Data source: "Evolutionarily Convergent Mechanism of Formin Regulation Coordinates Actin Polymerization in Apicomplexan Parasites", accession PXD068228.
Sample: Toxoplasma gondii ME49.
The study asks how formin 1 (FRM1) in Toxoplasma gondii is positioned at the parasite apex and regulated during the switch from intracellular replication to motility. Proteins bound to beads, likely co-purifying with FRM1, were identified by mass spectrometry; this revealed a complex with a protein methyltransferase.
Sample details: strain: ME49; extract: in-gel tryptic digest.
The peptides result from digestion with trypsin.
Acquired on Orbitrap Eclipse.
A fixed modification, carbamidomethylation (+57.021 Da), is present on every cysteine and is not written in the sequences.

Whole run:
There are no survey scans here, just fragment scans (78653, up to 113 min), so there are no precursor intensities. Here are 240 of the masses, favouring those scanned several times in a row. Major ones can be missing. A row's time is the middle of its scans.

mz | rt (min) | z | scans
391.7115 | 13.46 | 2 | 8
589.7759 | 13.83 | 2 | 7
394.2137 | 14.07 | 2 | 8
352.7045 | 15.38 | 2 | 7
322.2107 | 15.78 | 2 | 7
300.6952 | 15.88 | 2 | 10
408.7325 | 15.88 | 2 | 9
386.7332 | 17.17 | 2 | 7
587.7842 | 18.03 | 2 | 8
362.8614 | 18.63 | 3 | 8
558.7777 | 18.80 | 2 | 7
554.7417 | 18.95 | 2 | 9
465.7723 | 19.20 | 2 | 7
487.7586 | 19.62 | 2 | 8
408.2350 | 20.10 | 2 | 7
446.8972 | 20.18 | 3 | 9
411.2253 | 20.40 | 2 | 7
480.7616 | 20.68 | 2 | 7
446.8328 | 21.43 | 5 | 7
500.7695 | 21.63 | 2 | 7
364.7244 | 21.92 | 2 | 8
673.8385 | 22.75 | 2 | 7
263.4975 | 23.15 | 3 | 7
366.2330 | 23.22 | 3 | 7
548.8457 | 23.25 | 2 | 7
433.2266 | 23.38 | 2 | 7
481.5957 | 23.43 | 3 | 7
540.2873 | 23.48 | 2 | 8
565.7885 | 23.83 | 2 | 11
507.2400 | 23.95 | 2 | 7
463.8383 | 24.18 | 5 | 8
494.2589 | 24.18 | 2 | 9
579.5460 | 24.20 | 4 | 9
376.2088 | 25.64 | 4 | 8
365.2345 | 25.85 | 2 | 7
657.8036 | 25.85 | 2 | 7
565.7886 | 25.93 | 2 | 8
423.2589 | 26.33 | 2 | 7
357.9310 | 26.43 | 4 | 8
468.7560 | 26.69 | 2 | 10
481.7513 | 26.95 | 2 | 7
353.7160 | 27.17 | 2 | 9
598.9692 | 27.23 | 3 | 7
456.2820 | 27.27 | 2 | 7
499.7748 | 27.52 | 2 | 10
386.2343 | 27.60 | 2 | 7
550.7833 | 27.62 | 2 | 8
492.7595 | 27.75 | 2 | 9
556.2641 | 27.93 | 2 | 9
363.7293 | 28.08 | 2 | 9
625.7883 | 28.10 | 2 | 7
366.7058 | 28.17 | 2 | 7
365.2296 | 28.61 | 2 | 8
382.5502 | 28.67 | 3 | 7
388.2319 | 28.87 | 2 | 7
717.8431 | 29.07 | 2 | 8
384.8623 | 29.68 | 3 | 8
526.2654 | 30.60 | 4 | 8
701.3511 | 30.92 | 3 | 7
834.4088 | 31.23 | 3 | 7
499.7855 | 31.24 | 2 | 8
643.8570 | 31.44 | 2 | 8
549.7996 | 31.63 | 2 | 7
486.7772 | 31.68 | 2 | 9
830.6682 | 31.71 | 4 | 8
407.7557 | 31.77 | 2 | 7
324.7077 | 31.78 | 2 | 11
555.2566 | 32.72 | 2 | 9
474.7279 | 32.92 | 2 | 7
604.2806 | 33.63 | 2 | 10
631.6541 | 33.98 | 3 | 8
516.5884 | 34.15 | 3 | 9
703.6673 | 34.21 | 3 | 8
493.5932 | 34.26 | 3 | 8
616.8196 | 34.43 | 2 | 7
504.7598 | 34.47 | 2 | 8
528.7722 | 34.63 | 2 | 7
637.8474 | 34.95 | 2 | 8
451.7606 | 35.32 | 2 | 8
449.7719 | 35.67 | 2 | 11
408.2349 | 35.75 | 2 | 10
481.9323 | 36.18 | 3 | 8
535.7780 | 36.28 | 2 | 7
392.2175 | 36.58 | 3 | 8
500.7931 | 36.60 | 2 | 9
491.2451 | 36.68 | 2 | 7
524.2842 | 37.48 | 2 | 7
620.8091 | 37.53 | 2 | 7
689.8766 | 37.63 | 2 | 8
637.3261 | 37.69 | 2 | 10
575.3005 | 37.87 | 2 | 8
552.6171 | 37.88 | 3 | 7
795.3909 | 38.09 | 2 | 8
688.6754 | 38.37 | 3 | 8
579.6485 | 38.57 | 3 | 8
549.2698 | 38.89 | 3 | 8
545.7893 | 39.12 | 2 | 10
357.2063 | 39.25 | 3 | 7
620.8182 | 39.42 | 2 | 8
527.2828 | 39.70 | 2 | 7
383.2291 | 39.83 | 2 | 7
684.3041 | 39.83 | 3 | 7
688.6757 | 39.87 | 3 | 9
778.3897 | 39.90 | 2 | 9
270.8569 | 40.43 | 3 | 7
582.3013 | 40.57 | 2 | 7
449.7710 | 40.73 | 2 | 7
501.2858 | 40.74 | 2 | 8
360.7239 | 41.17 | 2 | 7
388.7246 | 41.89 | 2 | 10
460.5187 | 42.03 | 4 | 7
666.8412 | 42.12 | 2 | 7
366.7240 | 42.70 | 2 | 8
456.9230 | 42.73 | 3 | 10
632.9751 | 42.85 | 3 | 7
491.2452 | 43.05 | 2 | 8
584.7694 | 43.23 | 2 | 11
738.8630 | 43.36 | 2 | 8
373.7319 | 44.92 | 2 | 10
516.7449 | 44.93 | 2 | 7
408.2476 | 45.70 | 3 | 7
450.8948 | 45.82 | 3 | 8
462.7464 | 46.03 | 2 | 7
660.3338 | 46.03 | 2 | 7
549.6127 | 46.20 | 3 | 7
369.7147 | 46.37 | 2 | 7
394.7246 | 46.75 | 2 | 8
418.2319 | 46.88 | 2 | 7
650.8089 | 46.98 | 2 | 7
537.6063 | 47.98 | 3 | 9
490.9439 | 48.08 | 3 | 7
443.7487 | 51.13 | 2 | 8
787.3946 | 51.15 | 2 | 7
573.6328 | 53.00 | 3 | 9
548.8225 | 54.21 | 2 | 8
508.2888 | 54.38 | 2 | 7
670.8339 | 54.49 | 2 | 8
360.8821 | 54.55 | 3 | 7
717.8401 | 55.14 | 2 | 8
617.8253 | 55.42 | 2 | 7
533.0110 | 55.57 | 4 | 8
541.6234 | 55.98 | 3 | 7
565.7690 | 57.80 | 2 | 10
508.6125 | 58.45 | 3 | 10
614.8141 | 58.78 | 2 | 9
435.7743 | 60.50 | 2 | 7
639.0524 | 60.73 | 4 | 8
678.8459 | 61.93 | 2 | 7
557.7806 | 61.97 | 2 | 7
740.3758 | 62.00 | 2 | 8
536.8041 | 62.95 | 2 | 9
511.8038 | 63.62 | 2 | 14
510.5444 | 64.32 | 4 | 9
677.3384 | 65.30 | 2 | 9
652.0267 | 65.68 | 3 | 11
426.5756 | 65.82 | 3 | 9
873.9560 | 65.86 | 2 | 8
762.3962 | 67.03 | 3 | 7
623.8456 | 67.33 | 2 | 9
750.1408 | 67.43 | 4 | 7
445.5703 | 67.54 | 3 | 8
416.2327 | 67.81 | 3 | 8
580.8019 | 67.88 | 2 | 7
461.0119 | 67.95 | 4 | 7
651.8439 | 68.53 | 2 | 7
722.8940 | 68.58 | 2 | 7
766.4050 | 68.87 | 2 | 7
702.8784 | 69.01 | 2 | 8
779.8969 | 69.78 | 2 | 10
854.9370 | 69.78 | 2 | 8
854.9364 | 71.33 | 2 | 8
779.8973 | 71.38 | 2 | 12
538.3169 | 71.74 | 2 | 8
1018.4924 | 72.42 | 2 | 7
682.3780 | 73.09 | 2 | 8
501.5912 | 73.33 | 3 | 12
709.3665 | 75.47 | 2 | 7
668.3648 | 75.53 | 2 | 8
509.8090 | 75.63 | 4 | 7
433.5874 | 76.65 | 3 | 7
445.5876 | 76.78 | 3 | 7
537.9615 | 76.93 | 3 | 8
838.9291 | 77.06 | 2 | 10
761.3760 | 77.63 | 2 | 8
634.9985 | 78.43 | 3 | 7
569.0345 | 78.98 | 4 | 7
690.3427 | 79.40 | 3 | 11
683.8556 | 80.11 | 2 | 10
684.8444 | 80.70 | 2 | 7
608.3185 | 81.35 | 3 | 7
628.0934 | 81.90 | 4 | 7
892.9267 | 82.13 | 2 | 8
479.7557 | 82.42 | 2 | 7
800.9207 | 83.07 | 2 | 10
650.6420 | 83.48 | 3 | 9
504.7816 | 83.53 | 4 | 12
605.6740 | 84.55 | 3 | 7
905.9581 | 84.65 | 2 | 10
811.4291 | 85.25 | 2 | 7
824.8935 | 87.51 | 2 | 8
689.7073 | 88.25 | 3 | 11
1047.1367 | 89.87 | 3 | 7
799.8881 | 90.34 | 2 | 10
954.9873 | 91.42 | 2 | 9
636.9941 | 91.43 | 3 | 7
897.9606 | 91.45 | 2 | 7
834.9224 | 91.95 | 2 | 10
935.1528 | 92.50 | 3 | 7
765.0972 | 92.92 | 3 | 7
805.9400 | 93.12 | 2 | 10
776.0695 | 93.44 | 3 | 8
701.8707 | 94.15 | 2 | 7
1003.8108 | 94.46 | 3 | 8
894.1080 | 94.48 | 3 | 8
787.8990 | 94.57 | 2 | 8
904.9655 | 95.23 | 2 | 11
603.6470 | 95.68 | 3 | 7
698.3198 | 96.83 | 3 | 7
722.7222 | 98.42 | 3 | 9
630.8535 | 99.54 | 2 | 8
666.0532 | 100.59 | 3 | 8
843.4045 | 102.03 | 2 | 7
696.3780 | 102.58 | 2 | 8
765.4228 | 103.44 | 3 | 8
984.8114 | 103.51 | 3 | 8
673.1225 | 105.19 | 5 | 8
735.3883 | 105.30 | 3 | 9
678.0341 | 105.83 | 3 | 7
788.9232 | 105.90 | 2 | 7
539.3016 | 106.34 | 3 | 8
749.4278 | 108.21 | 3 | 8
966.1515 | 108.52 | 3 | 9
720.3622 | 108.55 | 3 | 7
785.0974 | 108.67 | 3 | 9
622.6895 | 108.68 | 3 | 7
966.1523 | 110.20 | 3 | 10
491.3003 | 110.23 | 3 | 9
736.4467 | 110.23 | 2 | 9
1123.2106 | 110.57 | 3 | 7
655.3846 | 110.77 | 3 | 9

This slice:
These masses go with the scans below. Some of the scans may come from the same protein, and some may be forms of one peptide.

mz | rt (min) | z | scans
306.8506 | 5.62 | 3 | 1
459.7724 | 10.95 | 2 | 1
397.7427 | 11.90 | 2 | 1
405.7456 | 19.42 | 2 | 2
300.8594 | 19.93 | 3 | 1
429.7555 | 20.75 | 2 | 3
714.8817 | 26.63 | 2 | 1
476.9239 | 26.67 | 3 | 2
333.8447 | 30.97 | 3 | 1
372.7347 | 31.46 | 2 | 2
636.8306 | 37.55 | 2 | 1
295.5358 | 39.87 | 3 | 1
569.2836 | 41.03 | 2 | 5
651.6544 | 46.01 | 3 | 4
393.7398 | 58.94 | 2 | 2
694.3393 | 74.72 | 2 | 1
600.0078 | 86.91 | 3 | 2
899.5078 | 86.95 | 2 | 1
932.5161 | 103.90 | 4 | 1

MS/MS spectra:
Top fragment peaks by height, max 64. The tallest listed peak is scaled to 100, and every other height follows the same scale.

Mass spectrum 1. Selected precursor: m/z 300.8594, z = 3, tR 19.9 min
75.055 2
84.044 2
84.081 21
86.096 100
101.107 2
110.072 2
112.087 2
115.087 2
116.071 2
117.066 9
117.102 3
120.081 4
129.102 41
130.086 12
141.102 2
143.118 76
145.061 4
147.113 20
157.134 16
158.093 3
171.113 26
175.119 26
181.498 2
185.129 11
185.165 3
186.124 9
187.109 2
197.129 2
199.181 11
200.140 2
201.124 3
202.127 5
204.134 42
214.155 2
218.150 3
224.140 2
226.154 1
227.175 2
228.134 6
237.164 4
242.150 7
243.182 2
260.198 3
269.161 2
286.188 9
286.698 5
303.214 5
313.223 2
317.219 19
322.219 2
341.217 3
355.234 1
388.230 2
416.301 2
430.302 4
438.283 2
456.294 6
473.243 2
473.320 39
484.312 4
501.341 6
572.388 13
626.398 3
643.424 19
Peak identities:
- imm(K-NH3), 84.081
- imm(L/I), 86.096
- imm(K), 101.107
- imm(R-NH3), 112.087
- a2, 117.066
- b2, 145.061
- y1-NH3, 158.093
- y1, 175.119
- y3-NH3++, 200.140
- internal-AVG, 228.134
- y4++, 237.164
- internal-GIA, 242.150
- y2-NH3, 286.188
- y5++, 286.698
- y2, 303.214
- y6++, 322.219
- internal-GIAV, 341.217
- y3, 416.301
- y4-NH3, 456.294
- y4, 473.320
- y5, 572.388
- y6-NH3, 626.398
- y6, 643.424
Best hit: SGIAVGLKR
Match confidence: 0.99
Could also be: none
Protein: 60S ribosomal protein L36 (RPL36, A0A125YHS3)

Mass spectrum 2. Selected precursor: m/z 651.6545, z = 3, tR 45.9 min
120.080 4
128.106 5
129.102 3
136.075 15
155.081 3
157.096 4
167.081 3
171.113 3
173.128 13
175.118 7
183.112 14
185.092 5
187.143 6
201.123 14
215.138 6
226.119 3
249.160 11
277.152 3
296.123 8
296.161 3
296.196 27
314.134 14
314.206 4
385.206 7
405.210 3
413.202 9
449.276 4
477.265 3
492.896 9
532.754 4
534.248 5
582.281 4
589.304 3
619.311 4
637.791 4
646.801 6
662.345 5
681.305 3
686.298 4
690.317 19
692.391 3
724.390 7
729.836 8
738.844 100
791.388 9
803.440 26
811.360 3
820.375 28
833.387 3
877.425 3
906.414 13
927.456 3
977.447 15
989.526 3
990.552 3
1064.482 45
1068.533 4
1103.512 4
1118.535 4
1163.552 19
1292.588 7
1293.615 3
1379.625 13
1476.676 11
Peak identities:
- imm(Y), 136.075
- internal-PS-CO, 157.096
- internal-PS-H2O, 167.081
- a2, 173.128
- y1, 175.118
- b2-H2O, 183.112
- internal-PS, 185.092
- internal-TL-CO, 187.143
- b2, 201.123
- internal-TL, 215.138
- internal-LY-CO, 249.160
- internal-LY, 277.152
- internal-PSE-H2O, 296.123
- b3-H2O, 296.196
- internal-PSE, 314.134
- b3, 314.206
- y3, 405.210
- internal-PSEV, 413.202
- a4, 449.276
- b4, 477.265
- y4, 534.248
- y10++, 582.281
- y11-H2O++, 637.791
- y11++, 646.801
- y5, 662.345
- y12-H2O++, 681.305
- y12++, 690.317
- y13-H2O++, 729.836
- y13++, 738.844
- y6, 791.388
- y14++, 820.375
- y7, 906.414
- y8, 977.447
- y9, 1064.482
- y10, 1163.552
- y11, 1292.588
- y12, 1379.625
- y13, 1476.676
Best hit: VTLYPSEVSADEKETER
Match confidence: 0.99
Could also be: none
Protein: Ubiquitin-like domain-containing protein (TGME49_278780, S8ESJ2)

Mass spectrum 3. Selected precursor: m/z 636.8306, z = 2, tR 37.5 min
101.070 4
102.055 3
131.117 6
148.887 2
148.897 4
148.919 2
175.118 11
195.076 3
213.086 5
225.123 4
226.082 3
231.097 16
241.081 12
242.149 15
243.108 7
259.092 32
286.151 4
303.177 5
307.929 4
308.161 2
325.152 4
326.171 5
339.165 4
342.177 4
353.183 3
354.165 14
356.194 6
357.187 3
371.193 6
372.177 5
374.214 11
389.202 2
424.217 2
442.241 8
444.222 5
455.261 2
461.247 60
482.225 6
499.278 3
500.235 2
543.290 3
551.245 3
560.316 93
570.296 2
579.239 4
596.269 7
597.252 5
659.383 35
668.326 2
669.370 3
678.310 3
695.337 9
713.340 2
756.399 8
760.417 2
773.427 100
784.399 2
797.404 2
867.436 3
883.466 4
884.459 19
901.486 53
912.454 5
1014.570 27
Peak identities:
- imm(Q), 101.070
- a1, 102.055
- y1, 175.118
- a2, 231.097
- b2-H2O, 241.081
- internal-LQ, 242.149
- internal-QN, 243.108
- b2, 259.092
- y2-NH3, 286.151
- y2, 303.177
- internal-QNV, 342.177
- internal-ELQ-H2O, 353.183
- b3-H2O, 354.165
- internal-LQN, 356.194
- y3-NH3, 357.187
- internal-ELQ, 371.193
- b3, 372.177
- y3, 374.214
- y8-H2O++, 442.241
- y4-NH3, 444.222
- internal-LQNV, 455.261
- y4, 461.247
- b4-H2O, 482.225
- y9-NH3++, 499.278
- b4, 500.235
- y5-NH3, 543.290
- y5, 560.316
- b5-H2O, 596.269
- b5-NH3, 597.252
- y6, 659.383
- b6-H2O, 695.337
- b6, 713.340
- y7-NH3, 756.399
- y7, 773.427
- y8-H2O, 883.466
- y8-NH3, 884.459
- y8, 901.486
- y9, 1014.570
Best hit: EELQNVVSAQR
Match confidence: 0.99
Could also be: none
Protein: 60S ribosomal protein L36 (RPL36, A0A125YHS3)

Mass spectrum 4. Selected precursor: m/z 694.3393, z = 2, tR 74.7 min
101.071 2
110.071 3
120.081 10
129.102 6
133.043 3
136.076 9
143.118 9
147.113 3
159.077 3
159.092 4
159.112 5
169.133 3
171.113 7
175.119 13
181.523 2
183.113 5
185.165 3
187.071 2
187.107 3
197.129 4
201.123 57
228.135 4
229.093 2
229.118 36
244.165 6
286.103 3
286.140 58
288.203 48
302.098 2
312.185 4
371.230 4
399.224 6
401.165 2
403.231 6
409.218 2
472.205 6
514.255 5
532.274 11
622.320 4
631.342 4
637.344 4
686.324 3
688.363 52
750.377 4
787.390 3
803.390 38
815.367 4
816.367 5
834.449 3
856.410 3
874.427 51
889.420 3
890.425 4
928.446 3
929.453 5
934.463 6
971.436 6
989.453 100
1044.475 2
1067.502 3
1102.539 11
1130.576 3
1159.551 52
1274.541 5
Peak identities:
- internal-LG-CO, 143.118
- internal-DA-CO, 159.077
- internal-LG, 171.113
- y1, 175.119
- internal-DA, 187.071
- a2, 201.123
- b2, 229.118
- b3, 286.140
- y2, 288.203
- internal-DAD, 302.098
- a4, 371.230
- b4, 399.224
- internal-DGVE, 401.165
- y3, 403.231
- b5, 514.255
- y4, 532.274
- y5, 631.342
- y6, 688.363
- y7, 803.390
- b9, 856.410
- y8, 874.427
- y9-H2O, 971.436
- y9, 989.453
- y10, 1102.539
- y11, 1159.551
Best hit: DLGLDADGVEDIR
Match confidence: 0.99
Could also be: none
Protein: Ubiquitin-like domain-containing protein (TGME49_278780, S8ESJ2)

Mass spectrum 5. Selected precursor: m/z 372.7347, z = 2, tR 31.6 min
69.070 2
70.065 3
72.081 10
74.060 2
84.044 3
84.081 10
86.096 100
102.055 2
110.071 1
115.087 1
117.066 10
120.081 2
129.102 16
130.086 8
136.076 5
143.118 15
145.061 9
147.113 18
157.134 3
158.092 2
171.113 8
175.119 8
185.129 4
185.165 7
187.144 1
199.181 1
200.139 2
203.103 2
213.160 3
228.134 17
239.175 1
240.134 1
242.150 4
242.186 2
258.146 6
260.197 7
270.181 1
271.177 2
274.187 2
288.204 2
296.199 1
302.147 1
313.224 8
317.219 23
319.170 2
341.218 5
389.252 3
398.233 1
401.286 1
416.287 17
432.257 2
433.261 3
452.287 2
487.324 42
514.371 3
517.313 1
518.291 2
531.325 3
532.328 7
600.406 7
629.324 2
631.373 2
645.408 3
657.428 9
Compared with scan 1, the neutral mass is about 156.10 Da lighter. Shared peaks include that scan's b2. Moved by the same mass: scan 1's y2 to 147.113 (y1 here), y3 to 260.197 (y2 here), y4 to 317.219 (y3 here), y5 to 416.287 (y4 here), y6 to 487.324 (y5 here).
Peak identities:
- imm(V), 72.081
- imm(K-NH3), 84.081
- imm(L/I), 86.096
- a2, 117.066
- y1-H2O, 129.102
- y1-NH3, 130.086
- internal-GI-CO, 143.118
- b2, 145.061
- y1, 147.113
- internal-IA-CO, 157.134
- internal-GI, 171.113
- internal-IA, 185.129
- internal-AVG, 228.134
- b3-H2O, 240.134
- internal-GIA, 242.150
- y2-H2O, 242.186
- b3, 258.146
- y2, 260.197
- internal-VGL, 270.181
- y3, 317.219
- internal-GIAV, 341.218
- y4, 416.287
- y5, 487.324
- y6, 600.406
- y7, 657.428
Best hit: SGIAVGLK
Match confidence: 0.99
Could also be: none
Protein: 60S ribosomal protein L36 (RPL36, A0A125YHS3)

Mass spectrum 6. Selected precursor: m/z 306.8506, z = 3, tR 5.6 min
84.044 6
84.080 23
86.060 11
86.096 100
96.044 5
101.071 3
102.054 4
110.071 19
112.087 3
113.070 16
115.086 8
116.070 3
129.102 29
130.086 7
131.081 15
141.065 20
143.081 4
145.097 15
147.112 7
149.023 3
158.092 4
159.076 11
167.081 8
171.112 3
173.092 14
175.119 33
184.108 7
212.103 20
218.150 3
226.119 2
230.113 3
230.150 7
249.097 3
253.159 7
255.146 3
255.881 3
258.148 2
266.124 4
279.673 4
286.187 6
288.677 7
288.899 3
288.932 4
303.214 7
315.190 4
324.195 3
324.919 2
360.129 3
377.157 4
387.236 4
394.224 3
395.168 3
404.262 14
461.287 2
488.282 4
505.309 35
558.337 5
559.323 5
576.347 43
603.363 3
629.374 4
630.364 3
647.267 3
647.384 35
Peak identities:
- imm(K-NH3), 84.080
- imm(L/I), 86.096
- imm(R-NH3), 112.087
- internal-AA-CO, 115.086
- a2, 131.081
- b2-H2O, 141.065
- internal-AA, 143.081
- internal-AT-CO, 145.097
- y1-NH3, 158.092
- b2, 159.076
- internal-AT, 173.092
- y1, 175.119
- internal-TK, 230.150
- y4++, 253.159
- y5-H2O++, 279.673
- y2-NH3, 286.187
- y5++, 288.677
- y2, 303.214
- y6-H2O++, 315.190
- y6++, 324.195
- y3-NH3, 387.236
- y3, 404.262
- y4-NH3, 488.282
- y4, 505.309
- y5-H2O, 558.337
- y5-NH3, 559.323
- y5, 576.347
- y6-H2O, 629.374
- y6-NH3, 630.364
- y6, 647.384
Best hit: ASLAATTKR
Match confidence: 0.75
Could also be: IGTAATTKR (prob. 0.15)

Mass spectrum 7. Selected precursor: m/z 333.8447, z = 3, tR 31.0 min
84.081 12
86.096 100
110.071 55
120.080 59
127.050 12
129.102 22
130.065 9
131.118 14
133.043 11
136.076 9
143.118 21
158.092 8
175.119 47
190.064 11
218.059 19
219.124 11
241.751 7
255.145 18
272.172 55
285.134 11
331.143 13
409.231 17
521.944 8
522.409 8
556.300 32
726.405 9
Peak identities:
- imm(L/I), 86.096
- imm(H), 110.071
- imm(F), 120.080
- imm(C(cam)), 133.043
- y1-NH3, 158.092
- y1, 175.119
- internal-CG-CO, 190.064
- internal-CG, 218.059
- y2-NH3, 255.145
- y2, 272.172
- internal-FH, 285.134
- b3, 331.143
- y3, 409.231
- y4, 556.300
- y6, 726.405
Best hit: LCGLFHPR
Match confidence: 0.99
Could also be: none
Protein: Ubiquitin-like domain-containing protein (TGME49_278780, S8ESJ2)

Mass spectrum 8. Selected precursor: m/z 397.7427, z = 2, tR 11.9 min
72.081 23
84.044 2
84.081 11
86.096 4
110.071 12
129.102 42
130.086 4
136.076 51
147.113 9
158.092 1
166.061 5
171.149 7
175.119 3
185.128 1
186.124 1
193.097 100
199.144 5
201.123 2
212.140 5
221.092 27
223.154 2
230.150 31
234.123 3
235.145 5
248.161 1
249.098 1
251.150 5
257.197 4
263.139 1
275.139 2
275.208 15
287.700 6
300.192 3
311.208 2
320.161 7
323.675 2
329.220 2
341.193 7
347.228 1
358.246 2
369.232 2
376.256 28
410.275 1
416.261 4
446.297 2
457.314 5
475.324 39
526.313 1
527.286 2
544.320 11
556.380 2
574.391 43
Peak identities:
- imm(V), 72.081
- imm(K-NH3), 84.081
- y1-H2O, 129.102
- y1-NH3, 130.086
- imm(Y), 136.076
- y1, 147.113
- internal-VV-CO, 171.149
- a2, 193.097
- internal-VV, 199.144
- internal-VT, 201.123
- internal-TK-H2O, 212.140
- b2, 221.092
- internal-TK, 230.150
- internal-YV-CO, 235.145
- y2-H2O, 257.197
- internal-YV, 263.139
- y2, 275.208
- y5++, 287.700
- internal-VVT, 300.192
- internal-VTK-H2O, 311.208
- b3, 320.161
- internal-VTK, 329.220
- y3-H2O, 358.246
- y6++, 369.232
- y3, 376.256
- y4-H2O, 457.314
- y4, 475.324
- y5-H2O, 556.380
- y5, 574.391
Best hit: GYVVTKK
Match confidence: 0.99
Could also be: none
Protein: 60S ribosomal protein L36 (RPL36, A0A125YHS3)

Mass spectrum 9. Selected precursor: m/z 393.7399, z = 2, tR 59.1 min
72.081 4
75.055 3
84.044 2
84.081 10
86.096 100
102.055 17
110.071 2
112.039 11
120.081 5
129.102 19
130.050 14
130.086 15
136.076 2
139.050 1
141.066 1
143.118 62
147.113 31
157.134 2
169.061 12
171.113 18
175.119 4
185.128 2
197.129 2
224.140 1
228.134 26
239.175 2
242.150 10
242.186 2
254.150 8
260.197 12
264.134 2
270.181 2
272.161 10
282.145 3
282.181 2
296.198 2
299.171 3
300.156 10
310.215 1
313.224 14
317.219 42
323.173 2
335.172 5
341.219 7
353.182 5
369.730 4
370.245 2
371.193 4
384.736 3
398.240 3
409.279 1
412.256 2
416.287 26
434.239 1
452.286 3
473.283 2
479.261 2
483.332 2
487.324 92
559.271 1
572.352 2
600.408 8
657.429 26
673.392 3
Relative to scan 5, the neutral mass is about 42.01 Da heavier. The peaks in common include scan 5's y1, y2, y3, y4, y5, y6 and y7. Moved by the same mass: that scan's b3 to 300.156.
Peak identities:
- imm(V), 72.081
- imm(K-NH3), 84.081
- imm(L/I), 86.096
- a1, 102.055
- y1-H2O, 129.102
- b1, 130.050
- y1-NH3, 130.086
- internal-GI-CO, 143.118
- y1, 147.113
- internal-IA-CO, 157.134
- b2-H2O, 169.061
- internal-GI, 171.113
- internal-IA, 185.128
- internal-AVG, 228.134
- internal-GIA, 242.150
- y2-H2O, 242.186
- y2, 260.197
- internal-VGL, 270.181
- a3, 272.161
- b3-H2O, 282.145
- b3, 300.156
- y3, 317.219
- internal-GIAV, 341.219
- b4-H2O, 353.182
- b4, 371.193
- precursor-H2O++, 384.736
- y4, 416.287
- y5, 487.324
- y6, 600.408
- y7, 657.429
Best hit: (+42.01)-SGIAVGLK
Match confidence: 0.99
Could also be: none
Protein: 60S ribosomal protein L36 (RPL36, A0A125YHS3)

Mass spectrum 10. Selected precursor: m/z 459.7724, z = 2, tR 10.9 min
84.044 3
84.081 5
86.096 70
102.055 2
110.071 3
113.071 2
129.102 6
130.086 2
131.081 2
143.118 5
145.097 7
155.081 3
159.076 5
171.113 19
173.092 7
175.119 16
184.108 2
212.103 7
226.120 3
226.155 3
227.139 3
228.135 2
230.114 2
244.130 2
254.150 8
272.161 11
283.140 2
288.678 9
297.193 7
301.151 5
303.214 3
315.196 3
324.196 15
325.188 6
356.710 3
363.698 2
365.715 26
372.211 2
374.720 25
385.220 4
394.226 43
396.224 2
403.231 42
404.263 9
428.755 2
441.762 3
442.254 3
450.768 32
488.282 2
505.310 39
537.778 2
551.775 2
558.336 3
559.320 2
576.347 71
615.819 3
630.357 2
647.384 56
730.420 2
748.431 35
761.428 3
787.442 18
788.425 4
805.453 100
Peak identities:
- imm(K-NH3), 84.081
- imm(L/I), 86.096
- internal-GT-CO, 131.081
- a2, 143.118
- internal-TA-CO, 145.097
- internal-TA-H2O, 155.081
- internal-GT, 159.076
- b2, 171.113
- internal-TA, 173.092
- y1, 175.119
- internal-GTA-H2O, 212.103
- internal-TAA-H2O, 226.120
- internal-GTA, 230.114
- internal-TAA, 244.130
- b3-H2O, 254.150
- b3, 272.161
- y5++, 288.678
- internal-GTAA, 301.151
- y2, 303.214
- y6++, 324.196
- b4-H2O, 325.188
- y7-H2O++, 365.715
- y7++, 374.720
- y8-H2O++, 394.226
- b5-H2O, 396.224
- y8++, 403.231
- y3, 404.263
- precursor-H2O++, 450.768
- y4-NH3, 488.282
- y4, 505.310
- y5-H2O, 558.336
- y5-NH3, 559.320
- y5, 576.347
- y6-NH3, 630.357
- y6, 647.384
- y7-H2O, 730.420
- y7, 748.431
- y8-H2O, 787.442
- y8-NH3, 788.425
- y8, 805.453
Best hit: IGTAATTKR
Match confidence: 0.99
Could also be: none
Protein: 60S ribosomal protein L36 (RPL36, A0A125YHS3)

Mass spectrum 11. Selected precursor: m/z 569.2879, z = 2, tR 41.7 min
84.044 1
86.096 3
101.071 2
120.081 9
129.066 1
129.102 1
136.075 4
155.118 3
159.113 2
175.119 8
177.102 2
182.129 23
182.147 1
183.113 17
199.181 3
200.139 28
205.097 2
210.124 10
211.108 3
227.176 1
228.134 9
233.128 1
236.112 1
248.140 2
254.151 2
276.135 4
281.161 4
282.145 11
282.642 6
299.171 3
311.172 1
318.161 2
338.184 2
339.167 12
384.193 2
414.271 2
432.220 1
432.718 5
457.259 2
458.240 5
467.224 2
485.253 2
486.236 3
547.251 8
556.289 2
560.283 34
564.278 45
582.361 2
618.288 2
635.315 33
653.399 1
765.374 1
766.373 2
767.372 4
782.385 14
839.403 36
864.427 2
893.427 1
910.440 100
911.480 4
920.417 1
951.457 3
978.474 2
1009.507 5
Peak identities:
- imm(E-H2O), 84.044
- a1, 101.071
- imm(F), 120.081
- internal-AG, 129.066
- imm(Y), 136.075
- y1, 175.119
- internal-GF-CO, 177.102
- a2, 200.139
- internal-GF, 205.097
- b2-H2O, 210.124
- b2-NH3, 211.108
- b2, 228.134
- internal-AGF, 276.135
- b3-H2O, 281.161
- b3-NH3, 282.145
- b3, 299.171
- y5++, 318.161
- b4-H2O, 338.184
- b4-NH3, 339.167
- y3, 467.224
- b5-H2O, 485.253
- b5-NH3, 486.236
- y4-NH3, 547.251
- b6-H2O, 556.289
- precursor-H2O++, 560.283
- y4, 564.278
- y5-NH3, 618.288
- y5, 635.315
- y6, 782.385
- y7, 839.403
- y8, 910.440
- y9, 1009.507
Best hit: QVAGFAPYER
Match confidence: 0.99
Could also be: none
Protein: 60S ribosomal protein L36 (RPL36, A0A125YHS3)

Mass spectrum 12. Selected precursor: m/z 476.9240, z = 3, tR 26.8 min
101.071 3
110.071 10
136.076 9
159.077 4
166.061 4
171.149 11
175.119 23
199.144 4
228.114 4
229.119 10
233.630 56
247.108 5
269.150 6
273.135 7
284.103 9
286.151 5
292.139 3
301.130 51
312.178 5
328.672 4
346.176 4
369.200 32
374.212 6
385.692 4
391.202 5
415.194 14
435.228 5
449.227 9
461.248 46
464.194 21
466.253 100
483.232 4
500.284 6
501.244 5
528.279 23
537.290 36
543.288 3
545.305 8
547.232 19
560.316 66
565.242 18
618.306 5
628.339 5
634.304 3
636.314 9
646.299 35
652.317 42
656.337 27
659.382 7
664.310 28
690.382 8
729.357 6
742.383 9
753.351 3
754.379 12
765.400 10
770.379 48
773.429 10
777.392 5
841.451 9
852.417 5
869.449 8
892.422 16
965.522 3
Against scan 3, the neutral mass is about 156.10 Da heavier. The peaks in common include that scan's y1, y3, y4, y5, y6 and y7. Shifted by that mass: scan 3's b2 to 415.194 (b3 here), b3 to 528.279 (b4 here), b4 to 656.337 (b5 here), b6 to 869.449 (b7 here).
Peak identities:
- imm(Q), 101.071
- y1, 175.119
- b2, 286.151
- b5++, 328.672
- y3, 374.212
- b6++, 385.692
- b3, 415.194
- b7++, 435.228
- y4, 461.248
- a4, 500.284
- b4, 528.279
- y5-NH3, 543.288
- y5, 560.316
- a5, 628.339
- b5, 656.337
- y6, 659.382
- a6, 742.383
- b6-NH3, 753.351
- b6, 770.379
- y7, 773.429
- a7, 841.451
- b7-NH3, 852.417
- b7, 869.449
Best hit: REELQNVVSAQR
Match confidence: 0.99
Could also be: none
Protein: 60S ribosomal protein L36 (RPL36, A0A125YHS3)
Looks chimeric with: YHYTVIDAPGHR, 3+, precursor 476.91. Ions: b2 301.130, y2 312.178, y3 369.200, b3 464.194, y4 466.253, y5 537.290, b4 565.242, y6 652.317, b5 664.310, y7 765.400, b6 777.392, b7 892.422, y9 965.522

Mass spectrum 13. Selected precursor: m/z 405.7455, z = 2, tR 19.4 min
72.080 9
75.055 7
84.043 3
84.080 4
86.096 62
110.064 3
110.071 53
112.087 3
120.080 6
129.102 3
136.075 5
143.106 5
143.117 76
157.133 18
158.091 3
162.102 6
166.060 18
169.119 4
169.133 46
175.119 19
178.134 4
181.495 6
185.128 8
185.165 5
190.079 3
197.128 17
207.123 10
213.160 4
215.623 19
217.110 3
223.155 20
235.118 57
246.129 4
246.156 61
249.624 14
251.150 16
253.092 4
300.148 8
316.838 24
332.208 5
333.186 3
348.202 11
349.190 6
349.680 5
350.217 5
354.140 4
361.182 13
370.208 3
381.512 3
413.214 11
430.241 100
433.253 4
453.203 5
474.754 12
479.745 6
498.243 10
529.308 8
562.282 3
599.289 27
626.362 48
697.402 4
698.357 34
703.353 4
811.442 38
Peak identities:
- imm(V), 72.080
- imm(L/I), 86.096
- imm(R-NH3), 112.087
- a2, 157.133
- y1-NH3, 158.091
- y1, 175.119
- b2, 185.128
- y4++, 215.623
- y3, 333.186
- y4-NH3, 413.214
- y4, 430.241
- y5, 529.308
- y6, 626.362
- y7, 697.402
Best hit: IAPVPGTR
Match confidence: 0.99
Could also be: none
Protein: Ubiquitin-like domain-containing protein (TGME49_278780, S8ESJ2)

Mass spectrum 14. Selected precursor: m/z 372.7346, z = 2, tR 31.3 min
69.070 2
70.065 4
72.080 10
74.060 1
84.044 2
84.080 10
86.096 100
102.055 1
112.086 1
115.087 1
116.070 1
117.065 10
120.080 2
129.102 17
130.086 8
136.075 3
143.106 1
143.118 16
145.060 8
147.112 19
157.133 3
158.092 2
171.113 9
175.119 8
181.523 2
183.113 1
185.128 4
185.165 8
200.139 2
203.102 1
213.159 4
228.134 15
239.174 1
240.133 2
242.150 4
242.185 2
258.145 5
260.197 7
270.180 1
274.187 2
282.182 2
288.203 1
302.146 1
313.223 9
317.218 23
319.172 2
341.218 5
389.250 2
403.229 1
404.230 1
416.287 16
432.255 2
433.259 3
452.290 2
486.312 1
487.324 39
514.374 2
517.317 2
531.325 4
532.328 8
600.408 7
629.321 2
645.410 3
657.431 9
Same precursor as scan 5 and at about the same time. Shared peaks include scan 5's b3, y1, y2, y3, y4, y5, y6 and y7.
Peak identities:
- imm(V), 72.080
- imm(K-NH3), 84.080
- imm(L/I), 86.096
- a2, 117.065
- y1-H2O, 129.102
- y1-NH3, 130.086
- internal-GI-CO, 143.118
- b2, 145.060
- y1, 147.112
- internal-IA-CO, 157.133
- internal-GI, 171.113
- internal-IA, 185.128
- internal-AVG, 228.134
- b3-H2O, 240.133
- internal-GIA, 242.150
- y2-H2O, 242.185
- b3, 258.145
- y2, 260.197
- internal-VGL, 270.180
- y3, 317.218
- internal-GIAV, 341.218
- y4, 416.287
- y5, 487.324
- y6, 600.408
- y7, 657.431
Best hit: SGIAVGLK
Match confidence: 0.99
Could also be: none
Protein: 60S ribosomal protein L36 (RPL36, A0A125YHS3)

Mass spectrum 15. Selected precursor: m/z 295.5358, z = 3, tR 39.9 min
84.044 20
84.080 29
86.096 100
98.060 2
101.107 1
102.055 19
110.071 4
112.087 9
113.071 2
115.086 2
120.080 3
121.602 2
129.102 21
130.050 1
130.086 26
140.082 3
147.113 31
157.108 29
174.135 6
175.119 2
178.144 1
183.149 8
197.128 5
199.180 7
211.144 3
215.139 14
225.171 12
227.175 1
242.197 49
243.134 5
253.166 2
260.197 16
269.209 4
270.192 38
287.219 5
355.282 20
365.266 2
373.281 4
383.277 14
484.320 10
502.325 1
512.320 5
Peak identities:
- imm(E-H2O), 84.044
- imm(K-NH3), 84.080
- imm(L/I), 86.096
- imm(K), 101.107
- imm(E), 102.055
- imm(R-NH3), 112.087
- y1-H2O, 129.102
- y1-NH3, 130.086
- y1, 147.113
- internal-II-CO, 199.180
- internal-IE-CO, 215.139
- internal-II, 227.175
- a2, 242.197
- internal-IE, 243.134
- b2-NH3, 253.166
- y2, 260.197
- b2, 270.192
- a3, 355.282
- b3-H2O, 365.266
- y3, 373.281
- b3, 383.277
- y4, 502.325
- b4, 512.320
Best hit: RIIELLK
Match confidence: 0.80
Could also be: RLLELIK (prob. 0.15)
Protein: 60S ribosomal protein L36 (RPL36, A0A125YHS3)

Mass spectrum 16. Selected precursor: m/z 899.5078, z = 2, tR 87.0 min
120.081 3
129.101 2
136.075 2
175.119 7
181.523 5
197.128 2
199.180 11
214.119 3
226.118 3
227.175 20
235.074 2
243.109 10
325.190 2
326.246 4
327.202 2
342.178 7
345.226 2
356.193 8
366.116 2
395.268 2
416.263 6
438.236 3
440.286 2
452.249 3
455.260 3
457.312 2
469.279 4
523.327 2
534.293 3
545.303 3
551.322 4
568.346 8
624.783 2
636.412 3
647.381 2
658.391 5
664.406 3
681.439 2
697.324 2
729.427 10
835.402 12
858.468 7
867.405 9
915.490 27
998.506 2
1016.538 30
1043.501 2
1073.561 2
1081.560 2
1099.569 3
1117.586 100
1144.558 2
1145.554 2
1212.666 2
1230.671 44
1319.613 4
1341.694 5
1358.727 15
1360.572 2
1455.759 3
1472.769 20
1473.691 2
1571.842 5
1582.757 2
Peak identities:
- y1, 175.119
- a2, 199.180
- internal-VN, 214.119
- b2, 227.175
- internal-NQ, 243.109
- b3, 326.246
- internal-LVN, 327.202
- internal-VNQ, 342.178
- y3, 345.226
- internal-NQI, 356.193
- y4, 416.263
- b4, 440.286
- internal-LVNQ, 455.260
- y5, 545.303
- b5-NH3, 551.322
- b5, 568.346
- y6, 658.391
- b6-NH3, 664.406
- b6, 681.439
- y7, 729.427
- y8, 858.468
- y9, 915.490
- y10, 1016.538
- y11-H2O, 1099.569
- y11, 1117.586
- y12-H2O, 1212.666
- y12, 1230.671
- y13-NH3, 1341.694
- y13, 1358.727
- y14-NH3, 1455.759
- y14, 1472.769
- y15, 1571.842
Best hit: LLVNQITTGEALEAAVR
Match confidence: 0.99
Could also be: none
Protein: Ubiquitin-like domain-containing protein (TGME49_278780, S8ESJ2)

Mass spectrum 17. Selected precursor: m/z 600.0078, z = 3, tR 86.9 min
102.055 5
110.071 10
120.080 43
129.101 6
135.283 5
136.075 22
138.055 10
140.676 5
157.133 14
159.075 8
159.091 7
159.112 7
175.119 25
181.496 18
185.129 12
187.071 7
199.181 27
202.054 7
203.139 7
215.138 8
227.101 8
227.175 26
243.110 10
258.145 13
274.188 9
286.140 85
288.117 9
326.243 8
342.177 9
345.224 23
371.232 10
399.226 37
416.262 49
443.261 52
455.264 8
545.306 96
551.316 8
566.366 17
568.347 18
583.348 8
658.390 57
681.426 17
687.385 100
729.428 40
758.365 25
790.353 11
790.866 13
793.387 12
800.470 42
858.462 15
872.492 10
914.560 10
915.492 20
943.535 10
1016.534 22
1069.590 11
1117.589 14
Same neutral mass as scan 16, at another charge and at about the same time. Shared peaks include scan 16's y4, y5, y6, y7, y8, y9, y10 and y11.
Peak identities:
- imm(E), 102.055
- internal-AL-CO, 157.133
- internal-TG, 159.075
- y1, 175.119
- internal-AL, 185.129
- internal-GE, 187.071
- a2, 199.181
- internal-IT, 215.138
- b2, 227.175
- internal-NQ, 243.110
- y2, 274.188
- internal-TGE, 288.117
- b3, 326.243
- internal-VNQ, 342.177
- y3, 345.224
- y4, 416.262
- internal-LVNQ, 455.264
- y5, 545.306
- b5-NH3, 551.316
- b5, 568.347
- y6, 658.390
- b6, 681.426
- y7, 729.428
- y8, 858.462
- y9, 915.492
- y10, 1016.534
- b10, 1069.590
- y11, 1117.589
Best hit: LLVNQITTGEALEAAVR
Match confidence: 0.99
Could also be: none
Protein: Ubiquitin-like domain-containing protein (TGME49_278780, S8ESJ2)

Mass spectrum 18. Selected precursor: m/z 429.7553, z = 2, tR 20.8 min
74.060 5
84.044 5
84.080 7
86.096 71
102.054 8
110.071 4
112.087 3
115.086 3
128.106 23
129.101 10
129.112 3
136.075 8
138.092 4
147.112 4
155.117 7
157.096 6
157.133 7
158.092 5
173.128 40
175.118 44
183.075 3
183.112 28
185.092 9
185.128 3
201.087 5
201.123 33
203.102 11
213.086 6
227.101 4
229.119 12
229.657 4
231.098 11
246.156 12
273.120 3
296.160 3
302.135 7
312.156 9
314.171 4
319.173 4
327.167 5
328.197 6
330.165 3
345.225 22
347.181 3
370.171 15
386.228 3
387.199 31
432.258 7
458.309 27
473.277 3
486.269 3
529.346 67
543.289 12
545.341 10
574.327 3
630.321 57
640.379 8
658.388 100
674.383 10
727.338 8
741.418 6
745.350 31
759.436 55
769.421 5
Peak identities:
- imm(T), 74.060
- imm(E-H2O), 84.044
- imm(L/I), 86.096
- imm(E), 102.054
- imm(R-NH3), 112.087
- imm(R), 129.112
- internal-AI-CO, 157.133
- y1-NH3, 158.092
- a2, 173.128
- y1, 175.118
- internal-EA-H2O, 183.075
- b2-H2O, 183.112
- internal-AI, 185.128
- internal-EA, 201.087
- b2, 201.123
- internal-TE-CO, 203.102
- internal-TE-H2O, 213.086
- y4++, 229.657
- internal-TE, 231.098
- y2, 246.156
- internal-EAI-H2O, 296.160
- internal-TEA, 302.135
- b3-H2O, 312.156
- internal-EAI, 314.171
- y3-NH3, 328.197
- b3, 330.165
- y3, 345.225
- y4, 458.309
- y5, 529.346
- y6-H2O, 640.379
- y6, 658.388
- y7-H2O, 741.418
- y7, 759.436
Best hit: VTEAIVAR
Match confidence: 0.99
Could also be: none
Protein: Ubiquitin-like domain-containing protein (TGME49_278780, S8ESJ2)

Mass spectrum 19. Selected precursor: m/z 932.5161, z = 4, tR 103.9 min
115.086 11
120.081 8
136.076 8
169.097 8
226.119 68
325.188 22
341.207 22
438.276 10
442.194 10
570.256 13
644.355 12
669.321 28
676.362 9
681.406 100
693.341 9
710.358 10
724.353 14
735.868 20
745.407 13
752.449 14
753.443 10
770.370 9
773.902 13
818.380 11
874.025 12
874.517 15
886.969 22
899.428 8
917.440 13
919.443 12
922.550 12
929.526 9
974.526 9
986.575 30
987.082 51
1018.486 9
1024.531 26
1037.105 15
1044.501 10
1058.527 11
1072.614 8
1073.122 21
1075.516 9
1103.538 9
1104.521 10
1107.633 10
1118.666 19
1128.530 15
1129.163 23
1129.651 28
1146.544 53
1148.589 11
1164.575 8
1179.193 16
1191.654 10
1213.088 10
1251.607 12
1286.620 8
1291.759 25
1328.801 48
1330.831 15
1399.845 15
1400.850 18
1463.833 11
Peak identities:
- imm(F), 120.081
- internal-AP, 169.097
- internal-PQ, 226.119
- internal-PQV, 325.188
- y7++, 341.207
- b4, 442.194
- b5, 570.256
- internal-PQPLHA, 644.355
- b6, 669.321
- y7, 681.406
- y8, 752.449
- b7, 770.370
- y18++, 874.025
- b8-H2O, 899.428
- b8, 917.440
- y10, 922.550
- y20++, 986.575
- y20++ M+1, 987.082
- b9, 1018.486
- y21++, 1037.105
- y22++, 1072.614
- b10, 1075.516
- y12, 1118.666
- b11-H2O, 1128.530
- y23++, 1129.163
- y34+++, 1129.651
- b11, 1146.544
- y14, 1328.801
- y15, 1399.845
- y15 M+1, 1400.850
Best hit: DPQTQVTFTGAPQVLATPQPLHAPLPVGLAPAAAPVR
Match confidence: 0.98
Could also be: none
Protein: Ubiquitin-like domain-containing protein (TGME49_278780, S8ESJ2)

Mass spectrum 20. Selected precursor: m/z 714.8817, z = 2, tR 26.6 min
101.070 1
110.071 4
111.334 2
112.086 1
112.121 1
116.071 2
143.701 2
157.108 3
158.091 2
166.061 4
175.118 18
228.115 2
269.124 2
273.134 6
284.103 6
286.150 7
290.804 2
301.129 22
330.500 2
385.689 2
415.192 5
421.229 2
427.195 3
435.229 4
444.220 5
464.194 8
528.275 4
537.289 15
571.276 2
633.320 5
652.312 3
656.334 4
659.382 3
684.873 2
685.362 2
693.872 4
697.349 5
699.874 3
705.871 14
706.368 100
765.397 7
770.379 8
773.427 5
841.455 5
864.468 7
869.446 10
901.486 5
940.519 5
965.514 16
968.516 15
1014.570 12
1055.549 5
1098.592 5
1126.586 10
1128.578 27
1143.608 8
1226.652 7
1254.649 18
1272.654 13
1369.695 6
Same neutral mass as scan 12, in a different charge state and at about the same time. Recurring here: scan 12's b5, b6, b6++, b7, b7++, y1, y6 and y7.
Peak identities:
- imm(Q), 101.070
- imm(R-NH3), 112.086
- y1-H2O, 157.108
- y1-NH3, 158.091
- y1, 175.118
- b2-NH3, 269.124
- b2, 286.150
- b6++, 385.689
- b3, 415.192
- b7++, 435.229
- y4-NH3, 444.220
- b4, 528.275
- b5, 656.334
- y6, 659.382
- precursor-H2O++, 705.871
- precursor-NH3++, 706.368
- b6, 770.379
- y7, 773.427
- a7, 841.455
- b7, 869.446
- y8, 901.486
- a8, 940.519
- b8, 968.516
- y9, 1014.570
- b9, 1055.549
- a10, 1098.592
- b10, 1126.586
- y10, 1143.608
- a11, 1226.652
- b11, 1254.649
- y11, 1272.654
Best hit: REELQNVVSAQR
Match confidence: 0.99
Could also be: none
Protein: 60S ribosomal protein L36 (RPL36, A0A125YHS3)
Looks chimeric with: YHYTVIDAPGHR, 2+, precursor 714.86. Ions: b2 301.129, b3 464.194, y5 537.289, y6 652.312, y7 765.397, y8 864.468, y9 965.514, y10 1128.578

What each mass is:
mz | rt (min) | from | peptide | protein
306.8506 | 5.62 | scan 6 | ASLAATTKR (uncertain) | -
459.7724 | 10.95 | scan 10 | IGTAATTKR | RPL36
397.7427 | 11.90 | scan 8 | GYVVTKK | RPL36
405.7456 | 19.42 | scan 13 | IAPVPGTR | Ubiquitin-like domain-containing protein (S8ESJ2)
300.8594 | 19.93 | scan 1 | SGIAVGLKR | RPL36
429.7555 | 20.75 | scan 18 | VTEAIVAR | Ubiquitin-like domain-containing protein (S8ESJ2)
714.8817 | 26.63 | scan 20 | REELQNVVSAQR | RPL36
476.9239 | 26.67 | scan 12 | REELQNVVSAQR | RPL36
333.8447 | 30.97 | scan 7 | LCGLFHPR | Ubiquitin-like domain-containing protein (S8ESJ2)
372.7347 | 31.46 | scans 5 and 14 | SGIAVGLK | RPL36
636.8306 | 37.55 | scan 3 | EELQNVVSAQR | RPL36
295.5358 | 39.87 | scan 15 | RIIELLK (I or L uncertain) | RPL36
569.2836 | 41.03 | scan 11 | QVAGFAPYER | RPL36
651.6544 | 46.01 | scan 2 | VTLYPSEVSADEKETER | Ubiquitin-like domain-containing protein (S8ESJ2)
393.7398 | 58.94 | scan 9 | (+42.01)-SGIAVGLK | RPL36
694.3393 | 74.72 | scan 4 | DLGLDADGVEDIR | Ubiquitin-like domain-containing protein (S8ESJ2)
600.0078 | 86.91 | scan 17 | LLVNQITTGEALEAAVR | Ubiquitin-like domain-containing protein (S8ESJ2)
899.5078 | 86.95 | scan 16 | LLVNQITTGEALEAAVR | Ubiquitin-like domain-containing protein (S8ESJ2)
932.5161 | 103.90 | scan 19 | DPQTQVTFTGAPQVLATPQPLHAPLPVGLAPAAAPVR | Ubiquitin-like domain-containing protein (S8ESJ2)

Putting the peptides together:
- Scans 1, 3, 5, 8, 9, 10, 11, 12, 14, 15 and 20: 8 peptides of 60S ribosomal protein L36 (RPL36, A0A125YHS3). These scans cover residues 2-17, 43-68 and 87-98 of its 101 residues.
- Scans 2, 4, 7, 13, 16, 17, 18 and 19: 7 peptides of Ubiquitin-like domain-containing protein (TGME49_278780, S8ESJ2). These scans cover residues 16-32, 63-75, 78-94, 98-113, 150-157 and 228-264 of its 433 residues.